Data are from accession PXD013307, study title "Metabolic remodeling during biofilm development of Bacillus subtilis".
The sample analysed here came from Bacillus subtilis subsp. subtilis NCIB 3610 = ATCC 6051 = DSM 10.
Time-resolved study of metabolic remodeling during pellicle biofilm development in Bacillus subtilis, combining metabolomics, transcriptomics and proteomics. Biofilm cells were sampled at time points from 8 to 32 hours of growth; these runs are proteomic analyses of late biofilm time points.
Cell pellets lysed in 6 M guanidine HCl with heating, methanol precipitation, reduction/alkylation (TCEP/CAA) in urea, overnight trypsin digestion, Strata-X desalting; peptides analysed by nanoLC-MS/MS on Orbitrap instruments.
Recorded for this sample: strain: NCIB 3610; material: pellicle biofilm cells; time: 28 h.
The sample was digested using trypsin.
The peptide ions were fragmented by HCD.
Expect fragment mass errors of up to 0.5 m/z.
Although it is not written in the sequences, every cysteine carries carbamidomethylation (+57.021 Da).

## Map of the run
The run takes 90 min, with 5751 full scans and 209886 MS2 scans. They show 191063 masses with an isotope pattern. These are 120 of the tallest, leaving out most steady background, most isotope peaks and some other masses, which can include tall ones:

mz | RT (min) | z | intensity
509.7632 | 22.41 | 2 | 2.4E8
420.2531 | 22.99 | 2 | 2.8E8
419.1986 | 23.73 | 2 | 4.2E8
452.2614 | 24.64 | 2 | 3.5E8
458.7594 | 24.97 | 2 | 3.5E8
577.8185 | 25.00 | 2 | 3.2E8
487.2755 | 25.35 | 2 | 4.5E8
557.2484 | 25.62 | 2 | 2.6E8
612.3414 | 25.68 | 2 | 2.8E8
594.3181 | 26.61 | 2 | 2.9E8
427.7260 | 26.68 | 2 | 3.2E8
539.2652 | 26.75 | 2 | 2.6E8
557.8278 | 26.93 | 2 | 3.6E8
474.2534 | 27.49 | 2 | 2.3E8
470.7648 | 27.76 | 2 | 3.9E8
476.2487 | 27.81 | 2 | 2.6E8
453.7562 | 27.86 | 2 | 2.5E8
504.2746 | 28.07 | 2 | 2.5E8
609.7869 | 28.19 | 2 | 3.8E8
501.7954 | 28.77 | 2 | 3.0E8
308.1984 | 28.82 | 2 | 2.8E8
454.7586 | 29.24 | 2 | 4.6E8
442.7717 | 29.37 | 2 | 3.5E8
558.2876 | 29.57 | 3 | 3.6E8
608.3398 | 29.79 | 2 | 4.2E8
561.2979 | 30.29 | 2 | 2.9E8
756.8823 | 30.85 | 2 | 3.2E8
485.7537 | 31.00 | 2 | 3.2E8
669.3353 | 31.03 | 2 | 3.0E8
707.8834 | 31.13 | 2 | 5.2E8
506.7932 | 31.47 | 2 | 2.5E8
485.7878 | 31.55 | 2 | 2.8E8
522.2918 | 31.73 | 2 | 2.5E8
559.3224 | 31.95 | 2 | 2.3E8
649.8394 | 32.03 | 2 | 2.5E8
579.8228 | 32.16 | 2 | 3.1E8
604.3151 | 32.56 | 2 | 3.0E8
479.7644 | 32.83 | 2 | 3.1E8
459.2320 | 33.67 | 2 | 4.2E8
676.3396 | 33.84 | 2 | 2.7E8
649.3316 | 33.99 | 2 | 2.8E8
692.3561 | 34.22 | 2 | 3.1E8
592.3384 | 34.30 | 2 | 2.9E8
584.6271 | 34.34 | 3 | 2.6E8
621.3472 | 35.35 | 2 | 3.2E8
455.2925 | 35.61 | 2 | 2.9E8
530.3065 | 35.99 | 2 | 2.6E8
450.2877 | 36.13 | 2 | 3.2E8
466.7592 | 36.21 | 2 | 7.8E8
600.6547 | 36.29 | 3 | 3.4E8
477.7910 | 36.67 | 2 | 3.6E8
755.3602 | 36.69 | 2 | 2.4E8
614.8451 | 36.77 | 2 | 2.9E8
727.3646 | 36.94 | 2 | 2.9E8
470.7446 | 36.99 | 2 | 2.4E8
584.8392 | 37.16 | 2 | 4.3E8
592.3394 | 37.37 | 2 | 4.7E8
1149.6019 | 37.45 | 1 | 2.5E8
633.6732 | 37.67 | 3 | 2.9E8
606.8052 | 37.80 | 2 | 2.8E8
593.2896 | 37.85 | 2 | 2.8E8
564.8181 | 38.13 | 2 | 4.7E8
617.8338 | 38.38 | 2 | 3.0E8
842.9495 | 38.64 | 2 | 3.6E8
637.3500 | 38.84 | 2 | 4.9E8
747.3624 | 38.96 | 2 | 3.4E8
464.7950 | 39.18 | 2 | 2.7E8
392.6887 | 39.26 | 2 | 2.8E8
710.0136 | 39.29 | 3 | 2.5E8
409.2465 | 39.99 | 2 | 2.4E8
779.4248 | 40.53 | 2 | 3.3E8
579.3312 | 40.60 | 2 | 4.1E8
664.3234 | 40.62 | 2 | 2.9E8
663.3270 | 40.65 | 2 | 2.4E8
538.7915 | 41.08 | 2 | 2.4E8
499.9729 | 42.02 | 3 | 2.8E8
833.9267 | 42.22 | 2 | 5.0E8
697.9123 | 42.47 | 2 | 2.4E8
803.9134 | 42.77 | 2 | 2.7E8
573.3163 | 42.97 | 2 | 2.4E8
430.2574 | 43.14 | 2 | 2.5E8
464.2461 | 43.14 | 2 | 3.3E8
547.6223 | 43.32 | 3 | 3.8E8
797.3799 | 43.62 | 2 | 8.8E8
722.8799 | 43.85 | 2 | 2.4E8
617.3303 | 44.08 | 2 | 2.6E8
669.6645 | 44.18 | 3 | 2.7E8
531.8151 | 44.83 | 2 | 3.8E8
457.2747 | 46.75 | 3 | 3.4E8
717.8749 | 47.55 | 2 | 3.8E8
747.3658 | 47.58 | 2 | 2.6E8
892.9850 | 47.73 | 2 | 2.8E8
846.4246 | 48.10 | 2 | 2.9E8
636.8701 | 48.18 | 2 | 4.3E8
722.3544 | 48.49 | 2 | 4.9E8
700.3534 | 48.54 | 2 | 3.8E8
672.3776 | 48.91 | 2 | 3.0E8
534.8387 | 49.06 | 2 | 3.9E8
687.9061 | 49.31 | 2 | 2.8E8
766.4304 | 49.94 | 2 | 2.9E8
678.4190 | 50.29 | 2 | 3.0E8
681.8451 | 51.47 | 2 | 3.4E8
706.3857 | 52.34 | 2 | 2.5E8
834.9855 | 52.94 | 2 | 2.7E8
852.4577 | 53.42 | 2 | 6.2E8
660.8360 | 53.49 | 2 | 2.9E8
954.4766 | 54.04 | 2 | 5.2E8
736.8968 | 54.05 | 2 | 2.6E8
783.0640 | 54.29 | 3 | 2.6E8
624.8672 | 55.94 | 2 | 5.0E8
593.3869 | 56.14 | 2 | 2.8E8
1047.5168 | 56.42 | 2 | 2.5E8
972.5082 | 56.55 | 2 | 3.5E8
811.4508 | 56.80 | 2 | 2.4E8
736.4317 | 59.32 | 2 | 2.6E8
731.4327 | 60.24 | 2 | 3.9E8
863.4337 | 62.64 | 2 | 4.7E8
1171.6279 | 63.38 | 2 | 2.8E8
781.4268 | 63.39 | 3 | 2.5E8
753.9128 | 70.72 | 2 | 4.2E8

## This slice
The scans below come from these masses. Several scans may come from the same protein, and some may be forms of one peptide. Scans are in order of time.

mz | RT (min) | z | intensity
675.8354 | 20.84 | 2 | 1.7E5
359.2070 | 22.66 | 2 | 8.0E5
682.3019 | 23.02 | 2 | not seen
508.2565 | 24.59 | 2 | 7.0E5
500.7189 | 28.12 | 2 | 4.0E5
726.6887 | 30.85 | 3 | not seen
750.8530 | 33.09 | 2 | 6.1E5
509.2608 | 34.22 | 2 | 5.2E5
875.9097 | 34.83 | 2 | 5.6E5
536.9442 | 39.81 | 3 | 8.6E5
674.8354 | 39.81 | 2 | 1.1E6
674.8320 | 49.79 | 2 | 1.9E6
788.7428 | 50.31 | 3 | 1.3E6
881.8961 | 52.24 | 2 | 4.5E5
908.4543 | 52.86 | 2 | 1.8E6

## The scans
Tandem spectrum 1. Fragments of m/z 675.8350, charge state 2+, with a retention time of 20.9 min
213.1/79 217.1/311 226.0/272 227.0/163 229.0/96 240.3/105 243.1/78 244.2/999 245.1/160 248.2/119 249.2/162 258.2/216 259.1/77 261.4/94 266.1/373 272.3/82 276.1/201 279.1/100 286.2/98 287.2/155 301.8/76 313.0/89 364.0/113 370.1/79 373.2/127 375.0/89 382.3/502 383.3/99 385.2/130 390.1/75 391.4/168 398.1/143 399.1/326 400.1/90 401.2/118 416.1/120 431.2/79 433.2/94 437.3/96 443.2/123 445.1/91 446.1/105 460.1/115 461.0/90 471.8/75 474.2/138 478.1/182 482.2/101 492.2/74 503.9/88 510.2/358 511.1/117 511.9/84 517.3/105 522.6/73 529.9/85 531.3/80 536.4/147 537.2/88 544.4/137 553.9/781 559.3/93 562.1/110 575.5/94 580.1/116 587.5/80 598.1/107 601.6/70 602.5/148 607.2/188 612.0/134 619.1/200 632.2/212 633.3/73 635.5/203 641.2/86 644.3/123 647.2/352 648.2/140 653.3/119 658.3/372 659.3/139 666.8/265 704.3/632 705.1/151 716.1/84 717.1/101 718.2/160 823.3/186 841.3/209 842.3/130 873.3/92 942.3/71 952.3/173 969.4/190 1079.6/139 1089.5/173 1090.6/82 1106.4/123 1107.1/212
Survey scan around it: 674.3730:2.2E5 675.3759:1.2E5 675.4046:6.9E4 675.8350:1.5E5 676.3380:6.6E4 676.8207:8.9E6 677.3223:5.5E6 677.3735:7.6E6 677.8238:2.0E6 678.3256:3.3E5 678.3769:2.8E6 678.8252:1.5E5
Proposed peptide: MIHQHPESFPK (firm)
Fragment assignments: y2 (244.2), y9++ (553.9), y6 (704.3), b3 (382.3), b4 (510.2), b5 (647.2), a2 (217.1), p-H2O++ (666.8), y8 (969.4), y5 (607.2), y4 (478.1), b9-H2O or y9-NH3 (1089.5), b2 (245.1), y6 iso1 (705.1), b5 iso1 (648.2), y3-H2O (373.2), b4 iso1 (511.1), a4 (482.2), b3 iso1 (383.3), b7 (873.3), b4-H2O (492.2), b8-H2O (942.3)

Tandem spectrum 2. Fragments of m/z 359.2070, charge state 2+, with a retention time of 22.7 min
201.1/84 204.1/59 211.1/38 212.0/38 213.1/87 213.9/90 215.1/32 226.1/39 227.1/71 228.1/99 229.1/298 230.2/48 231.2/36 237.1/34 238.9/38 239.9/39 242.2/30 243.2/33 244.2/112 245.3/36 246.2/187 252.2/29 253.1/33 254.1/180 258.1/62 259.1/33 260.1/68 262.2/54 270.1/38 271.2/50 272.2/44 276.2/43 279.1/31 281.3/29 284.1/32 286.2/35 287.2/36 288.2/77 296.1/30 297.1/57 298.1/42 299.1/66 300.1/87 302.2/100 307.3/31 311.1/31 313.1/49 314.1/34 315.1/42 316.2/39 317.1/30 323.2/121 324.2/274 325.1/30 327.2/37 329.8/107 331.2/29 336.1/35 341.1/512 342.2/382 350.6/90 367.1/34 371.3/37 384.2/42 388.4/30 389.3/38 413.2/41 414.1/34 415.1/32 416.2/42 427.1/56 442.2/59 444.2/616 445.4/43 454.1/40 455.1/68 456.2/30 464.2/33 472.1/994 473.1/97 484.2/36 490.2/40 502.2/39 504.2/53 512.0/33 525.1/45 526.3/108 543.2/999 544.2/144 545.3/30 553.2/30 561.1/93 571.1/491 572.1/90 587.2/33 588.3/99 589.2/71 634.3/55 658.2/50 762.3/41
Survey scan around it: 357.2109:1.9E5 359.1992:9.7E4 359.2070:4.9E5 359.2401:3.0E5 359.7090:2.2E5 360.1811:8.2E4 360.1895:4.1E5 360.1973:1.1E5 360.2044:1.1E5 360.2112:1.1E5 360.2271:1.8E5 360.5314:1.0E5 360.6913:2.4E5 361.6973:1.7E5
Proposed peptide: unidentified

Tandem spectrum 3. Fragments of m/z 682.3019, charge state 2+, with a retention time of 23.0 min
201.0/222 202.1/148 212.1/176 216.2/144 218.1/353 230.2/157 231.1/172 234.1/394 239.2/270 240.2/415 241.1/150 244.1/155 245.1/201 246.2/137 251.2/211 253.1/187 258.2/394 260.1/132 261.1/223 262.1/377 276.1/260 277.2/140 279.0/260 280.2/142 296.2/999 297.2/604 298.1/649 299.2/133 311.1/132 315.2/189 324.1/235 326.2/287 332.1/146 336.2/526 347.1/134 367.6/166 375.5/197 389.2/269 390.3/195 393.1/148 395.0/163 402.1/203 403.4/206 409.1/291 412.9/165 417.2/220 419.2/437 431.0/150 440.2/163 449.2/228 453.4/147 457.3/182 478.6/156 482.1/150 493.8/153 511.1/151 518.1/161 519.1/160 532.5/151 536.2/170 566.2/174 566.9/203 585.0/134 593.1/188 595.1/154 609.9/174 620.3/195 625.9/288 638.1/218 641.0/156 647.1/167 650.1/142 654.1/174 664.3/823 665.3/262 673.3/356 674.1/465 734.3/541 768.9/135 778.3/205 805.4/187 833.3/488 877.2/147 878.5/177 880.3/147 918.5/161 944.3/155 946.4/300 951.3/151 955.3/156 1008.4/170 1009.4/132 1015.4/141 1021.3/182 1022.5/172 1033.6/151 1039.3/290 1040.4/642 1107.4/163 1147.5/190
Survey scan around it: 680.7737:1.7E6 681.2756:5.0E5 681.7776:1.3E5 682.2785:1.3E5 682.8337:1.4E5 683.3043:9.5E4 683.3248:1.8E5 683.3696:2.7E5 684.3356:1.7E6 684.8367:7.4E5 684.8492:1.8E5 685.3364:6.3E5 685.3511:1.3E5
Proposed peptide: LTQDHDNMFDK (firm)
Fragment assignments: b5++ (298.1), y2 (262.1), p-H2O++ (673.3), y3 (409.1), b3-NH3 (326.2), y2-NH3 (245.1), a3 (315.2), y8 (1021.3), b4-H2O (440.2), b8 (955.3)

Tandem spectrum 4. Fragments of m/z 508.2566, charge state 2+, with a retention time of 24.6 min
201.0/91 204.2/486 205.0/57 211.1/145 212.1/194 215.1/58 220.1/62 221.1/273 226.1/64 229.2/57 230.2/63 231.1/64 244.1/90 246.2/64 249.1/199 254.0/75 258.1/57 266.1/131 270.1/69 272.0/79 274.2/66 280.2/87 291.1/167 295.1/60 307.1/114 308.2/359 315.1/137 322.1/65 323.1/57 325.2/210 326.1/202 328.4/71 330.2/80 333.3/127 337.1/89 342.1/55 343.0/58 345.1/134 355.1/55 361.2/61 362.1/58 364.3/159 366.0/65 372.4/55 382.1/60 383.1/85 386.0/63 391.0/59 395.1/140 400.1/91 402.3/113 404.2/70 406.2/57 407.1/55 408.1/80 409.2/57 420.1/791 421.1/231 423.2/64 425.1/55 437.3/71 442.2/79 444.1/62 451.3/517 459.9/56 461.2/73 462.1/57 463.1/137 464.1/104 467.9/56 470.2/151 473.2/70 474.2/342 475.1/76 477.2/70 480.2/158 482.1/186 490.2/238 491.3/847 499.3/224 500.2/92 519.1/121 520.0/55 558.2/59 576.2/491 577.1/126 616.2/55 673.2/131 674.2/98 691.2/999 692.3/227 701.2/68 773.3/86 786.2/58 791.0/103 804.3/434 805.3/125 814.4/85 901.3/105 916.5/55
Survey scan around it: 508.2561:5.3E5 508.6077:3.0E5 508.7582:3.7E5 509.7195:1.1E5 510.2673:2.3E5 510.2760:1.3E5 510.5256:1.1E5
Proposed peptide: NPLDGVSEGK (firm)
Fragment assignments: y7 (691.2), y4 (420.1), y9++ (451.3), y6 (576.2), y2 (204.2), y8 (804.3), b3-NH3 (308.2), y4 iso1 (421.1), y7 iso1 (692.3), p-H2O++ (499.3), b3 (325.2), b2 (212.1), b5-NH3 (480.2), y3-H2O (315.1), y3 (333.3), y6 iso1 (577.1), y8 iso1 (805.3), y5 (519.1), b3-H2O (307.1), y9 (901.3), b4-NH3 (423.2), y5 iso1 (520.0)

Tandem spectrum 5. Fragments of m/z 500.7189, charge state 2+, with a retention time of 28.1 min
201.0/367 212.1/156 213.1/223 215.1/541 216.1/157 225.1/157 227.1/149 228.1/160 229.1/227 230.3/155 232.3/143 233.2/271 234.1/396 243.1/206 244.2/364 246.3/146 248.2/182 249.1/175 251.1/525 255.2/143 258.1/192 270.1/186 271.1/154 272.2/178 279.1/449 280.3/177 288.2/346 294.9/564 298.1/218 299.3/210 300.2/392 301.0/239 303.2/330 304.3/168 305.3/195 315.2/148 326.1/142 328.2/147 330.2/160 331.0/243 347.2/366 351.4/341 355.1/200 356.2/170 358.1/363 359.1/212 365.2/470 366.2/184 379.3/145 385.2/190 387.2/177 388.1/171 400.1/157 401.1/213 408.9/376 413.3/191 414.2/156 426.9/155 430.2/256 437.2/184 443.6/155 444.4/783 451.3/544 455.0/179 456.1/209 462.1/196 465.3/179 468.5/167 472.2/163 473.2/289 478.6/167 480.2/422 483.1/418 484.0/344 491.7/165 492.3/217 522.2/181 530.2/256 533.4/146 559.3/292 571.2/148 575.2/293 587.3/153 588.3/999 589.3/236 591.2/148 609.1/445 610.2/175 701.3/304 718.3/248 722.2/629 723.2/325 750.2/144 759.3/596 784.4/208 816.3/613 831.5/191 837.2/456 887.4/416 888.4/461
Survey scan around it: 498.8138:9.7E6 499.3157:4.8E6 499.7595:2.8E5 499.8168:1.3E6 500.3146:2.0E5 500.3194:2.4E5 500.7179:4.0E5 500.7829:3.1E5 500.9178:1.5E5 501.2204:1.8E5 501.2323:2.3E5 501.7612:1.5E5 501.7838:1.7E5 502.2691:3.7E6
Proposed peptide: YDIEDMSK (good)
Fragment assignments: y6 (722.2), a2 (251.1), y3 (365.2), y7 (837.2), b2 (279.1), y5 (609.1), y4 (480.2), y2 (234.1), y6 iso1 (723.2), y5++ (305.3), y5 iso1 (610.2), p-H2O++ (491.7)

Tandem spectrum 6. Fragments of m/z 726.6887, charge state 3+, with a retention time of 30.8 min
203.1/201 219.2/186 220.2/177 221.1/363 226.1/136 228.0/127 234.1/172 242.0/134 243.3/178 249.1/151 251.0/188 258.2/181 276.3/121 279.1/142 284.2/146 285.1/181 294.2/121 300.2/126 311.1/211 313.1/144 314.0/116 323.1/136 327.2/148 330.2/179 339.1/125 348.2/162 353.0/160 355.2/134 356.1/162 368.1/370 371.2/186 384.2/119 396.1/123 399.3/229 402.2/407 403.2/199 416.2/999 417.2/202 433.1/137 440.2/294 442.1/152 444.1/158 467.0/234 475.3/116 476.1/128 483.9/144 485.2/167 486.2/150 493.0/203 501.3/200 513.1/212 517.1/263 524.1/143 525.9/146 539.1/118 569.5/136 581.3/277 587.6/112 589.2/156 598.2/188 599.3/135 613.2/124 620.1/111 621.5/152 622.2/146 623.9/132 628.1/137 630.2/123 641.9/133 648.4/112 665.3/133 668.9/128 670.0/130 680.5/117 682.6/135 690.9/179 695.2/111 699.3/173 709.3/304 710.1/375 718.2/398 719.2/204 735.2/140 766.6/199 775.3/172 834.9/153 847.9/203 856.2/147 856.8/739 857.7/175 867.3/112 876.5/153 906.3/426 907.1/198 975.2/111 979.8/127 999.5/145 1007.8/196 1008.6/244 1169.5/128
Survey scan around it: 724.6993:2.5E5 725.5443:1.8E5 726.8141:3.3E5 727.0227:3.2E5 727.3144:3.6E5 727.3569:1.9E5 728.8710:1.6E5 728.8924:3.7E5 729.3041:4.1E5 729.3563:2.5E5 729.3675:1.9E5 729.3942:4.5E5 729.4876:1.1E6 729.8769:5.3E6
Proposed peptide: YGFVYVNRDEESTSDLKR (firm)
Fragment assignments: y3 (416.2), y14++ (856.8), y15++ (906.3), b3 (368.1), b2 (221.1), y3 iso1 (417.2), b8 (999.5), b5 (630.2)

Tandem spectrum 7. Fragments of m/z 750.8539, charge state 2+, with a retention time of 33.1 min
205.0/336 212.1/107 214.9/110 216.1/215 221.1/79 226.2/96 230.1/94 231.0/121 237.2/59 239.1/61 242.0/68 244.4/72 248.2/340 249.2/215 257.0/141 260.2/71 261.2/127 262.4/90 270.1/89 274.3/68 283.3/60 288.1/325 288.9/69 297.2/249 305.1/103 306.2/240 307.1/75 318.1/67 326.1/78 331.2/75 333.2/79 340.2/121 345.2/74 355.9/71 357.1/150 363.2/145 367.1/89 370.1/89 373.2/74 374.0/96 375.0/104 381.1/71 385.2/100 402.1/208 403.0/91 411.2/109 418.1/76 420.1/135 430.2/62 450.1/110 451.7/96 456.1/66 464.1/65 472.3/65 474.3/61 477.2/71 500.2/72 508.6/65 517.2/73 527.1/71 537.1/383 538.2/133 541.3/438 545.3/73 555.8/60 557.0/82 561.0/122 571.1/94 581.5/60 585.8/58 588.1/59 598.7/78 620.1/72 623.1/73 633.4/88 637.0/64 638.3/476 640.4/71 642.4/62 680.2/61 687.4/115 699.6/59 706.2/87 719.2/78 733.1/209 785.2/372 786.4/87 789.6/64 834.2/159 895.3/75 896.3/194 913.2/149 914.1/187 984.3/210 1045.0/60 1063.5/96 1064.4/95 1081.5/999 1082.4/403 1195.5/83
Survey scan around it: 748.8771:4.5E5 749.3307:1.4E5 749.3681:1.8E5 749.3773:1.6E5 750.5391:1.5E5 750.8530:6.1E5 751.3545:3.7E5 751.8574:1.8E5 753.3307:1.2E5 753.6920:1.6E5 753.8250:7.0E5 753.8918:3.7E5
Proposed peptide: GFTNPAQFTSSDTK (firm)
Fragment assignments: y10 (1081.5), y6 (638.3), y10++ (541.3), y10 iso1 (1082.4), y5 (537.1), y7 (785.2), y2 (248.2), b2 (205.0), b3-H2O (288.1), b3 (306.2), y9 (984.3), b4-H2O (402.1), y8-NH3 (896.3), y8 (913.2), y3 (363.2), b4 (420.1), y5 iso1 (538.2), y2-NH3 (231.0), y4 (450.1), b6-NH3 (571.1), y2-H2O (230.1), y7 iso1 (786.4), y11 (1195.5), y8-H2O (895.3), b5 (517.2), b5-NH3 (500.2), b6 (588.1)

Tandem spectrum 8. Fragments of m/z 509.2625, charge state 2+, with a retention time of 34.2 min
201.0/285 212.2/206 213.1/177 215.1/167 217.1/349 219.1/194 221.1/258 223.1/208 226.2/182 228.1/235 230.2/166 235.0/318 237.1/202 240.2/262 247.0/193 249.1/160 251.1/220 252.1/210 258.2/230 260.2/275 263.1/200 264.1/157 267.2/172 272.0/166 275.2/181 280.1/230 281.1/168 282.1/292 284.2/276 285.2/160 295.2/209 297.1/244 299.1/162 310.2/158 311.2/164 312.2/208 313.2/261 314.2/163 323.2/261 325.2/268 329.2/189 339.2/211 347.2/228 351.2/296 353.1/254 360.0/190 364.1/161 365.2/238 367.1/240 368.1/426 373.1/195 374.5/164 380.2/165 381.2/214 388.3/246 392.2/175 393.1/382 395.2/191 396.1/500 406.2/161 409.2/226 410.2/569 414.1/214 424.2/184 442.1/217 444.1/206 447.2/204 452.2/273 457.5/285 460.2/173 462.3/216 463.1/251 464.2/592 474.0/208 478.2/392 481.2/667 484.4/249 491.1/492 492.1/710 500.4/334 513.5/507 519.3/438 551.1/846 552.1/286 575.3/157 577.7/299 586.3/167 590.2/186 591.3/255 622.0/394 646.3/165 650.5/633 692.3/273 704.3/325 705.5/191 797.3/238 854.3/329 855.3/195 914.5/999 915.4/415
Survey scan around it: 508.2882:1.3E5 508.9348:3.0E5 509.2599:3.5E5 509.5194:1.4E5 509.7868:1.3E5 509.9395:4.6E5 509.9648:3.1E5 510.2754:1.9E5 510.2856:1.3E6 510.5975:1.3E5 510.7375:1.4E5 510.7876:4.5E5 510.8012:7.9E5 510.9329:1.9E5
Proposed peptide: YGFVYVNR (tentative)
Fragment assignments: y4 (551.1), y5 (650.5), b3 (368.1), p-H2O++ (500.4), y7 (854.3), y4 iso1 (552.1), b2 (221.1), y3 (388.3), y6 (797.3), y7 iso1 (855.3)

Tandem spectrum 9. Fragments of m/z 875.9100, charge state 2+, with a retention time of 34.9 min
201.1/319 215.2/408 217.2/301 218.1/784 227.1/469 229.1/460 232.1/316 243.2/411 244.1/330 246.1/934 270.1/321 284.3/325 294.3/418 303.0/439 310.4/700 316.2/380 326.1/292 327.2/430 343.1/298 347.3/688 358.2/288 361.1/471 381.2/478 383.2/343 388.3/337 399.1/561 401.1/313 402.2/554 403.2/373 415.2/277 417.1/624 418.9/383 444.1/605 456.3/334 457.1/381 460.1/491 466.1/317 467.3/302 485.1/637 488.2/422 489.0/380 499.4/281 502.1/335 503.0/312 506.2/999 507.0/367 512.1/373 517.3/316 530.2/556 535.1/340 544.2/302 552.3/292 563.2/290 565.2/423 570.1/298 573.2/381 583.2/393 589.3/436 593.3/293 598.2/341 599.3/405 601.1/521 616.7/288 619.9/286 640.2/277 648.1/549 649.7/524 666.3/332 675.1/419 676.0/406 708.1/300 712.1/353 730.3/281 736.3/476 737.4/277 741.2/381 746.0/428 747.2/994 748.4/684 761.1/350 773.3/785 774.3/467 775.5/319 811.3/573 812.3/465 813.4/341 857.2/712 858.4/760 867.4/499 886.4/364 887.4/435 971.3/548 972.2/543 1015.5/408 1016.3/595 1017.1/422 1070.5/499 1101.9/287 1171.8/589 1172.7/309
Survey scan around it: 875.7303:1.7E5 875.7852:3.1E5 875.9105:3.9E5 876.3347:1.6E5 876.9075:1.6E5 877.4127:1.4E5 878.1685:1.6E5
Proposed peptide: NMGNYTVTYNSPVYK (good)
Fragment assignments: y4 (506.2), b2 (246.1), a2 (218.1), b4 (417.1), b4-H2O (399.1), y9 (1070.5), b3 (303.0), y4-H2O (488.2), y5 (593.3), a5 (552.3), b5-NH3 (563.2)

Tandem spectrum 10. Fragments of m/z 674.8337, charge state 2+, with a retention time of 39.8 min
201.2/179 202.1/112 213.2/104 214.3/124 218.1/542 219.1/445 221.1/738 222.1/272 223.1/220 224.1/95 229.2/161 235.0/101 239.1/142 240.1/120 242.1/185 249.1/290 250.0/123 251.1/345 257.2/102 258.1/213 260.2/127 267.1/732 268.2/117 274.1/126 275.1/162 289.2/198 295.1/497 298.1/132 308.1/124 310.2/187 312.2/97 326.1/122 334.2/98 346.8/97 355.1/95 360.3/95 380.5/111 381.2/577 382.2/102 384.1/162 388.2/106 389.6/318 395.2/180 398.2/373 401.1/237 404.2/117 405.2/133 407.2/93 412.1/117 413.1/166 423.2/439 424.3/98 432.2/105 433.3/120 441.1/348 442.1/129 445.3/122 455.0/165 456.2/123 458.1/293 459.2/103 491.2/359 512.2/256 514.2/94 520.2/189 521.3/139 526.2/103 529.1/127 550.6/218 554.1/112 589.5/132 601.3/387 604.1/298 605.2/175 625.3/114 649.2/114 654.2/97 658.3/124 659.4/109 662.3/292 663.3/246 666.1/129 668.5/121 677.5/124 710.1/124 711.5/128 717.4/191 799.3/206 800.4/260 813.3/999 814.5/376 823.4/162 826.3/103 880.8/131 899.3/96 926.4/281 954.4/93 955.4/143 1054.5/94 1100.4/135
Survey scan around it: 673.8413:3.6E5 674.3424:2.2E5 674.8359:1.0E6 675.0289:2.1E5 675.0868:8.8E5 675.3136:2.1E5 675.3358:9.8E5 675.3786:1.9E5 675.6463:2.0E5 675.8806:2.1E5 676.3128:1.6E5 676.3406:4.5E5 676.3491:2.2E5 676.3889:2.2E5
Proposed peptide: YMQLPDSLPER (firm)
Fragment assignments: y7 (813.3), a2 (267.1), b2 (295.1), b3 (423.2), y5 (601.3), y8 (926.4), y3 (401.1), a3 (395.2), b3-H2O (405.2), p-H2O++ (666.1), b3 iso1 (424.3), y4 (514.2), y9 (1054.5), y7++ (407.2)

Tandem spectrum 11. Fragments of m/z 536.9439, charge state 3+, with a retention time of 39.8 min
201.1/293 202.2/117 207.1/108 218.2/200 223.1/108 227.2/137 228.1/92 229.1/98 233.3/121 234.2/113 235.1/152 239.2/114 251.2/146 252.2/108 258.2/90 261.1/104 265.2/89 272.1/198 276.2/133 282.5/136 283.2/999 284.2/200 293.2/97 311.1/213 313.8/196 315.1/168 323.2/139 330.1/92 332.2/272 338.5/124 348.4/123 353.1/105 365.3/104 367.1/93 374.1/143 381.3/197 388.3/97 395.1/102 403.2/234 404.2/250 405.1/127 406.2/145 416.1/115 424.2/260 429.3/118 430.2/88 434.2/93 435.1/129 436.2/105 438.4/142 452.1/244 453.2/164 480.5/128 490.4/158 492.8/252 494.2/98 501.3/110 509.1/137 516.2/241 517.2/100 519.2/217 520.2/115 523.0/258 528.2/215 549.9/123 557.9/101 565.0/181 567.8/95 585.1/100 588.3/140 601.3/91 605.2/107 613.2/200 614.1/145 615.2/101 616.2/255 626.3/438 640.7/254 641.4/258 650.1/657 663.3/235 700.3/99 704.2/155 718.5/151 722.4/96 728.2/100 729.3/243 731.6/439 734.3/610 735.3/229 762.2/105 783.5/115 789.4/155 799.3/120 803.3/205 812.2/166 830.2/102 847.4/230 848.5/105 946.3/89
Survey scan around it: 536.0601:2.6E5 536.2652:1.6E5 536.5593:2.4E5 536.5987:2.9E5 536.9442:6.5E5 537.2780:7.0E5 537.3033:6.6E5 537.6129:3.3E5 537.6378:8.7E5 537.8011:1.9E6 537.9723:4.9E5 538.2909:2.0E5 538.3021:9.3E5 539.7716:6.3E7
Proposed peptide: FYEANHIAFLANAK (firm)
Fragment assignments: a2 (283.2), y12++ (650.1), y7 (734.3), y13++ or b13++ (731.6), y3 (332.2), y8++ (424.2), y9++ (492.8), y5 (516.2), y6 (663.3), y4 (403.2), y8 (847.4), y7 iso1 (735.3), b2 (311.1), y10++ (549.9), b6 (762.2), y8 iso1 (848.5), y5 iso1 (517.2), b8 (946.3)

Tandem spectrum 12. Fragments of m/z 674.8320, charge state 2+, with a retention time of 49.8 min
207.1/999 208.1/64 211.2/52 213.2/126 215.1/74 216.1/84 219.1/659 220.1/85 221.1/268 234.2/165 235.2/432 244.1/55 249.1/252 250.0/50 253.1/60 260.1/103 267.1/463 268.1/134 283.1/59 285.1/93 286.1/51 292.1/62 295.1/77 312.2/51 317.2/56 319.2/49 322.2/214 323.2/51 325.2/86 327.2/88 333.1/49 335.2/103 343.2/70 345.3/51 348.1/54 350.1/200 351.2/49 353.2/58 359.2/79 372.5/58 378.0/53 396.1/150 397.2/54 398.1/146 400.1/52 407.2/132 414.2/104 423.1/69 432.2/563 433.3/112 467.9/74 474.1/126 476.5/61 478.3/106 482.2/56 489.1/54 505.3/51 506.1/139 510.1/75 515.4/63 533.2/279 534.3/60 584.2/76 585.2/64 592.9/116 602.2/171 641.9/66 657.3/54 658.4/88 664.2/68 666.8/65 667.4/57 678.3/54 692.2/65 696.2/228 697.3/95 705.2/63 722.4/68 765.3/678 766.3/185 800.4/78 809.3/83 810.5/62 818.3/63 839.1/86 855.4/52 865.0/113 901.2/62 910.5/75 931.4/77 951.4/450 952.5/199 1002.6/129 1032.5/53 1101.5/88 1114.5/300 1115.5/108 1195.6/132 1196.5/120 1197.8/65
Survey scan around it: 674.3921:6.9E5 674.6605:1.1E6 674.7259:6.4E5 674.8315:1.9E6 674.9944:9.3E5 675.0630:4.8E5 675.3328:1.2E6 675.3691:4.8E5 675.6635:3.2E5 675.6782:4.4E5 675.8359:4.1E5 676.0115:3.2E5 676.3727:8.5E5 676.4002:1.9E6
Proposed peptide: SFYWYQDVIK (firm)
Fragment assignments: a2 (207.1), y6 (765.3), y7 (951.4), b2 (235.2), y8 (1114.5), y7 iso1 (952.5), y6 iso1 (766.3), y5 (602.2), b3 (398.1), y4 (474.1), y8 iso1 (1115.5), y2 (260.1), y3 (359.2), b4 (584.2)

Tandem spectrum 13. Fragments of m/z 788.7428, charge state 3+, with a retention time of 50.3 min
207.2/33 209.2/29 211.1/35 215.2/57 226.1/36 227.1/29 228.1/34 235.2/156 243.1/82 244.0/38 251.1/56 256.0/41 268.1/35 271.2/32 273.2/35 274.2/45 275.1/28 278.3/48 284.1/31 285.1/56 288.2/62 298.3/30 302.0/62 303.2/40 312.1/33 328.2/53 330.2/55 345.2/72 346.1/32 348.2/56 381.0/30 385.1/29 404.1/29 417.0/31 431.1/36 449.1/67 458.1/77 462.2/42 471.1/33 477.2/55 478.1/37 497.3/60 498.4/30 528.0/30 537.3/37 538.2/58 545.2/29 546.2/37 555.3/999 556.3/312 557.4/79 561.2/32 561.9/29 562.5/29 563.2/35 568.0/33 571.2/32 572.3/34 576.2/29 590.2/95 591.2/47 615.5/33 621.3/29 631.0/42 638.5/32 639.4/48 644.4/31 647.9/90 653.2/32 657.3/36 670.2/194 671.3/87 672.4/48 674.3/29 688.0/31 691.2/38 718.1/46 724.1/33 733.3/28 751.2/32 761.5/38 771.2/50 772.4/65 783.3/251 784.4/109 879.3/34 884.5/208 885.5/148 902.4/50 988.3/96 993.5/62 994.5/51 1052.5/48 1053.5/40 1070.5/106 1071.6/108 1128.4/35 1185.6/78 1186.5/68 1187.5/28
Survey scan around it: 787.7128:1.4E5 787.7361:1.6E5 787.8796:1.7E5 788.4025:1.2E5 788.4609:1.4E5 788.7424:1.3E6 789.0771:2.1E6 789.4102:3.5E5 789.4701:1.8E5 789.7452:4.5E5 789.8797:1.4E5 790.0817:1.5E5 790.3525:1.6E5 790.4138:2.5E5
Proposed peptide: KNPHLTTSNWDWTIDPIGLR (firm)
Fragment assignments: y5 (555.3), y5 iso1 (556.3), y8 (884.5), y6 (670.2), y8 iso1 (885.5), y9 (1070.5), b5 or b10++ (590.2), b11++ (647.9), y6 iso1 (671.3), b2 (243.1), y10 (1185.6), y3 (345.2), y10 iso1 (1186.5), b9 (993.5), y2 (288.2), b4 (477.2), y5-H2O (537.3), b2-NH3 (226.1), b5-H2O (572.3), a3 (312.1)

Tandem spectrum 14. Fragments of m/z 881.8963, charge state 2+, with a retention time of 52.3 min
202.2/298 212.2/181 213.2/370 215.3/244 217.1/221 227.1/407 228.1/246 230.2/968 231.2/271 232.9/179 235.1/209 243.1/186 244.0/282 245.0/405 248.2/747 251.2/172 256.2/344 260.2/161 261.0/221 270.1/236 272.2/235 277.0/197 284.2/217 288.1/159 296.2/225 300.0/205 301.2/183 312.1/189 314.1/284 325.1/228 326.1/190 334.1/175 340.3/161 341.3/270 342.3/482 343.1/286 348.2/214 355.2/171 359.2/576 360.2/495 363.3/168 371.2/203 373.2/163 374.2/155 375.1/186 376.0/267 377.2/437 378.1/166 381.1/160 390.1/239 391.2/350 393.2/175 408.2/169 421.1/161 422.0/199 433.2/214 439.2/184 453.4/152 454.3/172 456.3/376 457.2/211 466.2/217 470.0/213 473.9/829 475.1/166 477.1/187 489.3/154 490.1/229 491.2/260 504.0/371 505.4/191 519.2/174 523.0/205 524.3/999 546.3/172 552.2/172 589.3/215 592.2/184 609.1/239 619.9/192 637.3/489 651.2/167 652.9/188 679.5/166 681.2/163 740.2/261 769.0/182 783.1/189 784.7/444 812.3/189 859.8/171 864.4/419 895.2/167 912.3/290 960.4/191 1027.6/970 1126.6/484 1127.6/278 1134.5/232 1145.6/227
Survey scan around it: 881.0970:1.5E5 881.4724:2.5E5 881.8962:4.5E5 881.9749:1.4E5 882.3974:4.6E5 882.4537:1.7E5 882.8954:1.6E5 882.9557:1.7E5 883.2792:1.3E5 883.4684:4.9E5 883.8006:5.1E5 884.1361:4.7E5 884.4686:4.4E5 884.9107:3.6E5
Proposed peptide: NDEDYVDQFLFETK (firm)
Fragment assignments: y4 (524.3), y8 (1027.6), b2 (230.2), b4 (473.9), y2 (248.2), b3 (359.2), b5 or y5 (637.3), y9 (1126.6), y6 (784.7), y3 (377.2), a2 (202.2), y7 (912.3), y9 iso1 (1127.6), b3-H2O (341.3), b2-H2O (212.2), b4 iso1 (475.1)

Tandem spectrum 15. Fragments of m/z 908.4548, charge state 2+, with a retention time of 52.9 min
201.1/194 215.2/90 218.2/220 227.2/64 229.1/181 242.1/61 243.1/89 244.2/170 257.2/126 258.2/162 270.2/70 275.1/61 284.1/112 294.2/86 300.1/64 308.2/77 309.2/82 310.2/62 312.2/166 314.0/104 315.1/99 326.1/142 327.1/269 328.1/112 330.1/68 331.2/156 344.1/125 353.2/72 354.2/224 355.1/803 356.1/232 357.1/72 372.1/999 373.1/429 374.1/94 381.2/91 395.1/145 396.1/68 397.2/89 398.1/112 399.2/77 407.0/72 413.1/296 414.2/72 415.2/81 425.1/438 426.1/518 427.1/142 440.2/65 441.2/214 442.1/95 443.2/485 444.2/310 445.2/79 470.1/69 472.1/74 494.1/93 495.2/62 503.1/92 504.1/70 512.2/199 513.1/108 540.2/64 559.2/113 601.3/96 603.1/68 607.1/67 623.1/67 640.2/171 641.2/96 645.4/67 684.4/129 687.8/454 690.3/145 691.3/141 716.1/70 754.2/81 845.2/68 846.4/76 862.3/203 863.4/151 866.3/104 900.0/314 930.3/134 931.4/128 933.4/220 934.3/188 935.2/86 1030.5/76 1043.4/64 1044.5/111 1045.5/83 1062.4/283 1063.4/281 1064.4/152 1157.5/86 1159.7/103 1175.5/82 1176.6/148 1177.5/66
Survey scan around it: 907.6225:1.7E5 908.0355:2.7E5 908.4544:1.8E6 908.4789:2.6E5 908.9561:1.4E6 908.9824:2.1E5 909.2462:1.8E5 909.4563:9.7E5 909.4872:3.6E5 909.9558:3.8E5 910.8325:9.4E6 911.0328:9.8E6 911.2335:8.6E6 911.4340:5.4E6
Proposed peptide: QGWAPTIEAGDMDLLAK (firm)
Fragment assignments: b3 (372.1), b3-NH3 (355.1), b4-NH3 (426.1), b4 (443.2), y13++ (687.8), b4-H2O (425.1), y10 (1062.4), b3-NH3 iso1 (356.1), b3-H2O (354.2), y9 (933.4), y2 (218.2), y8 (862.3), a5 (512.2), y3 (331.2), y6 (690.3), b4-NH3 iso1 (427.1), a3 (344.1), y5 (559.2), y10-H2O (1044.5), b8-NH3 (866.3), b6 (641.2), y11-H2O (1157.5), y10-H2O iso1 (1045.5), y11 (1175.5), a4 (415.2), b5 (540.2)

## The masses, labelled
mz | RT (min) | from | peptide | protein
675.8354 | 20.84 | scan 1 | MIHQHPESFPK | bglC
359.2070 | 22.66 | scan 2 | unassigned | -
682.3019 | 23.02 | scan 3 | LTQDHDNMFDK | yebA
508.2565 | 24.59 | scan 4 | NPLDGVSEGK | bglC
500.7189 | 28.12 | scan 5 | YDIEDMSK | yebA
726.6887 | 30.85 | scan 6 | YGFVYVNRDEESTSDLKR | bglC
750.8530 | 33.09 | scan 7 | GFTNPAQFTSSDTK | yebA
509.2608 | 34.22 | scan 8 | YGFVYVNR (uncertain) | bglC, if the peptide is right
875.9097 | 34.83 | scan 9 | NMGNYTVTYNSPVYK | yebA
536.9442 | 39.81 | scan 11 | FYEANHIAFLANAK | bglC
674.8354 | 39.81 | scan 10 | YMQLPDSLPER | yebA
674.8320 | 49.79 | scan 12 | SFYWYQDVIK | bglC
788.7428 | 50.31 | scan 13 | KNPHLTTSNWDWTIDPIGLR | bglC
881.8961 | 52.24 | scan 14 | NDEDYVDQFLFETK | yebA
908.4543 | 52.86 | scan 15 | QGWAPTIEAGDMDLLAK | bglC

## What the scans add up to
- Scans 1, 4, 6, 11, 12, 13 and 15: 7 peptides of Aryl-phospho-beta-D-glucosidase BglC (bglC, P42403). These scans cover residues 1-11, 194-207, 274-290, 309-318, 341-360, 440-457 and 462-471 of its 477 residues. Scan 8 may belong here too.
- Scans 3, 5, 7, 9, 10 and 14: 6 peptides of Uncharacterized protein YebA (yebA, P94476). These scans cover residues 378-392, 414-424, 432-442, 467-480, 552-565 and 695-702 of its 737 residues.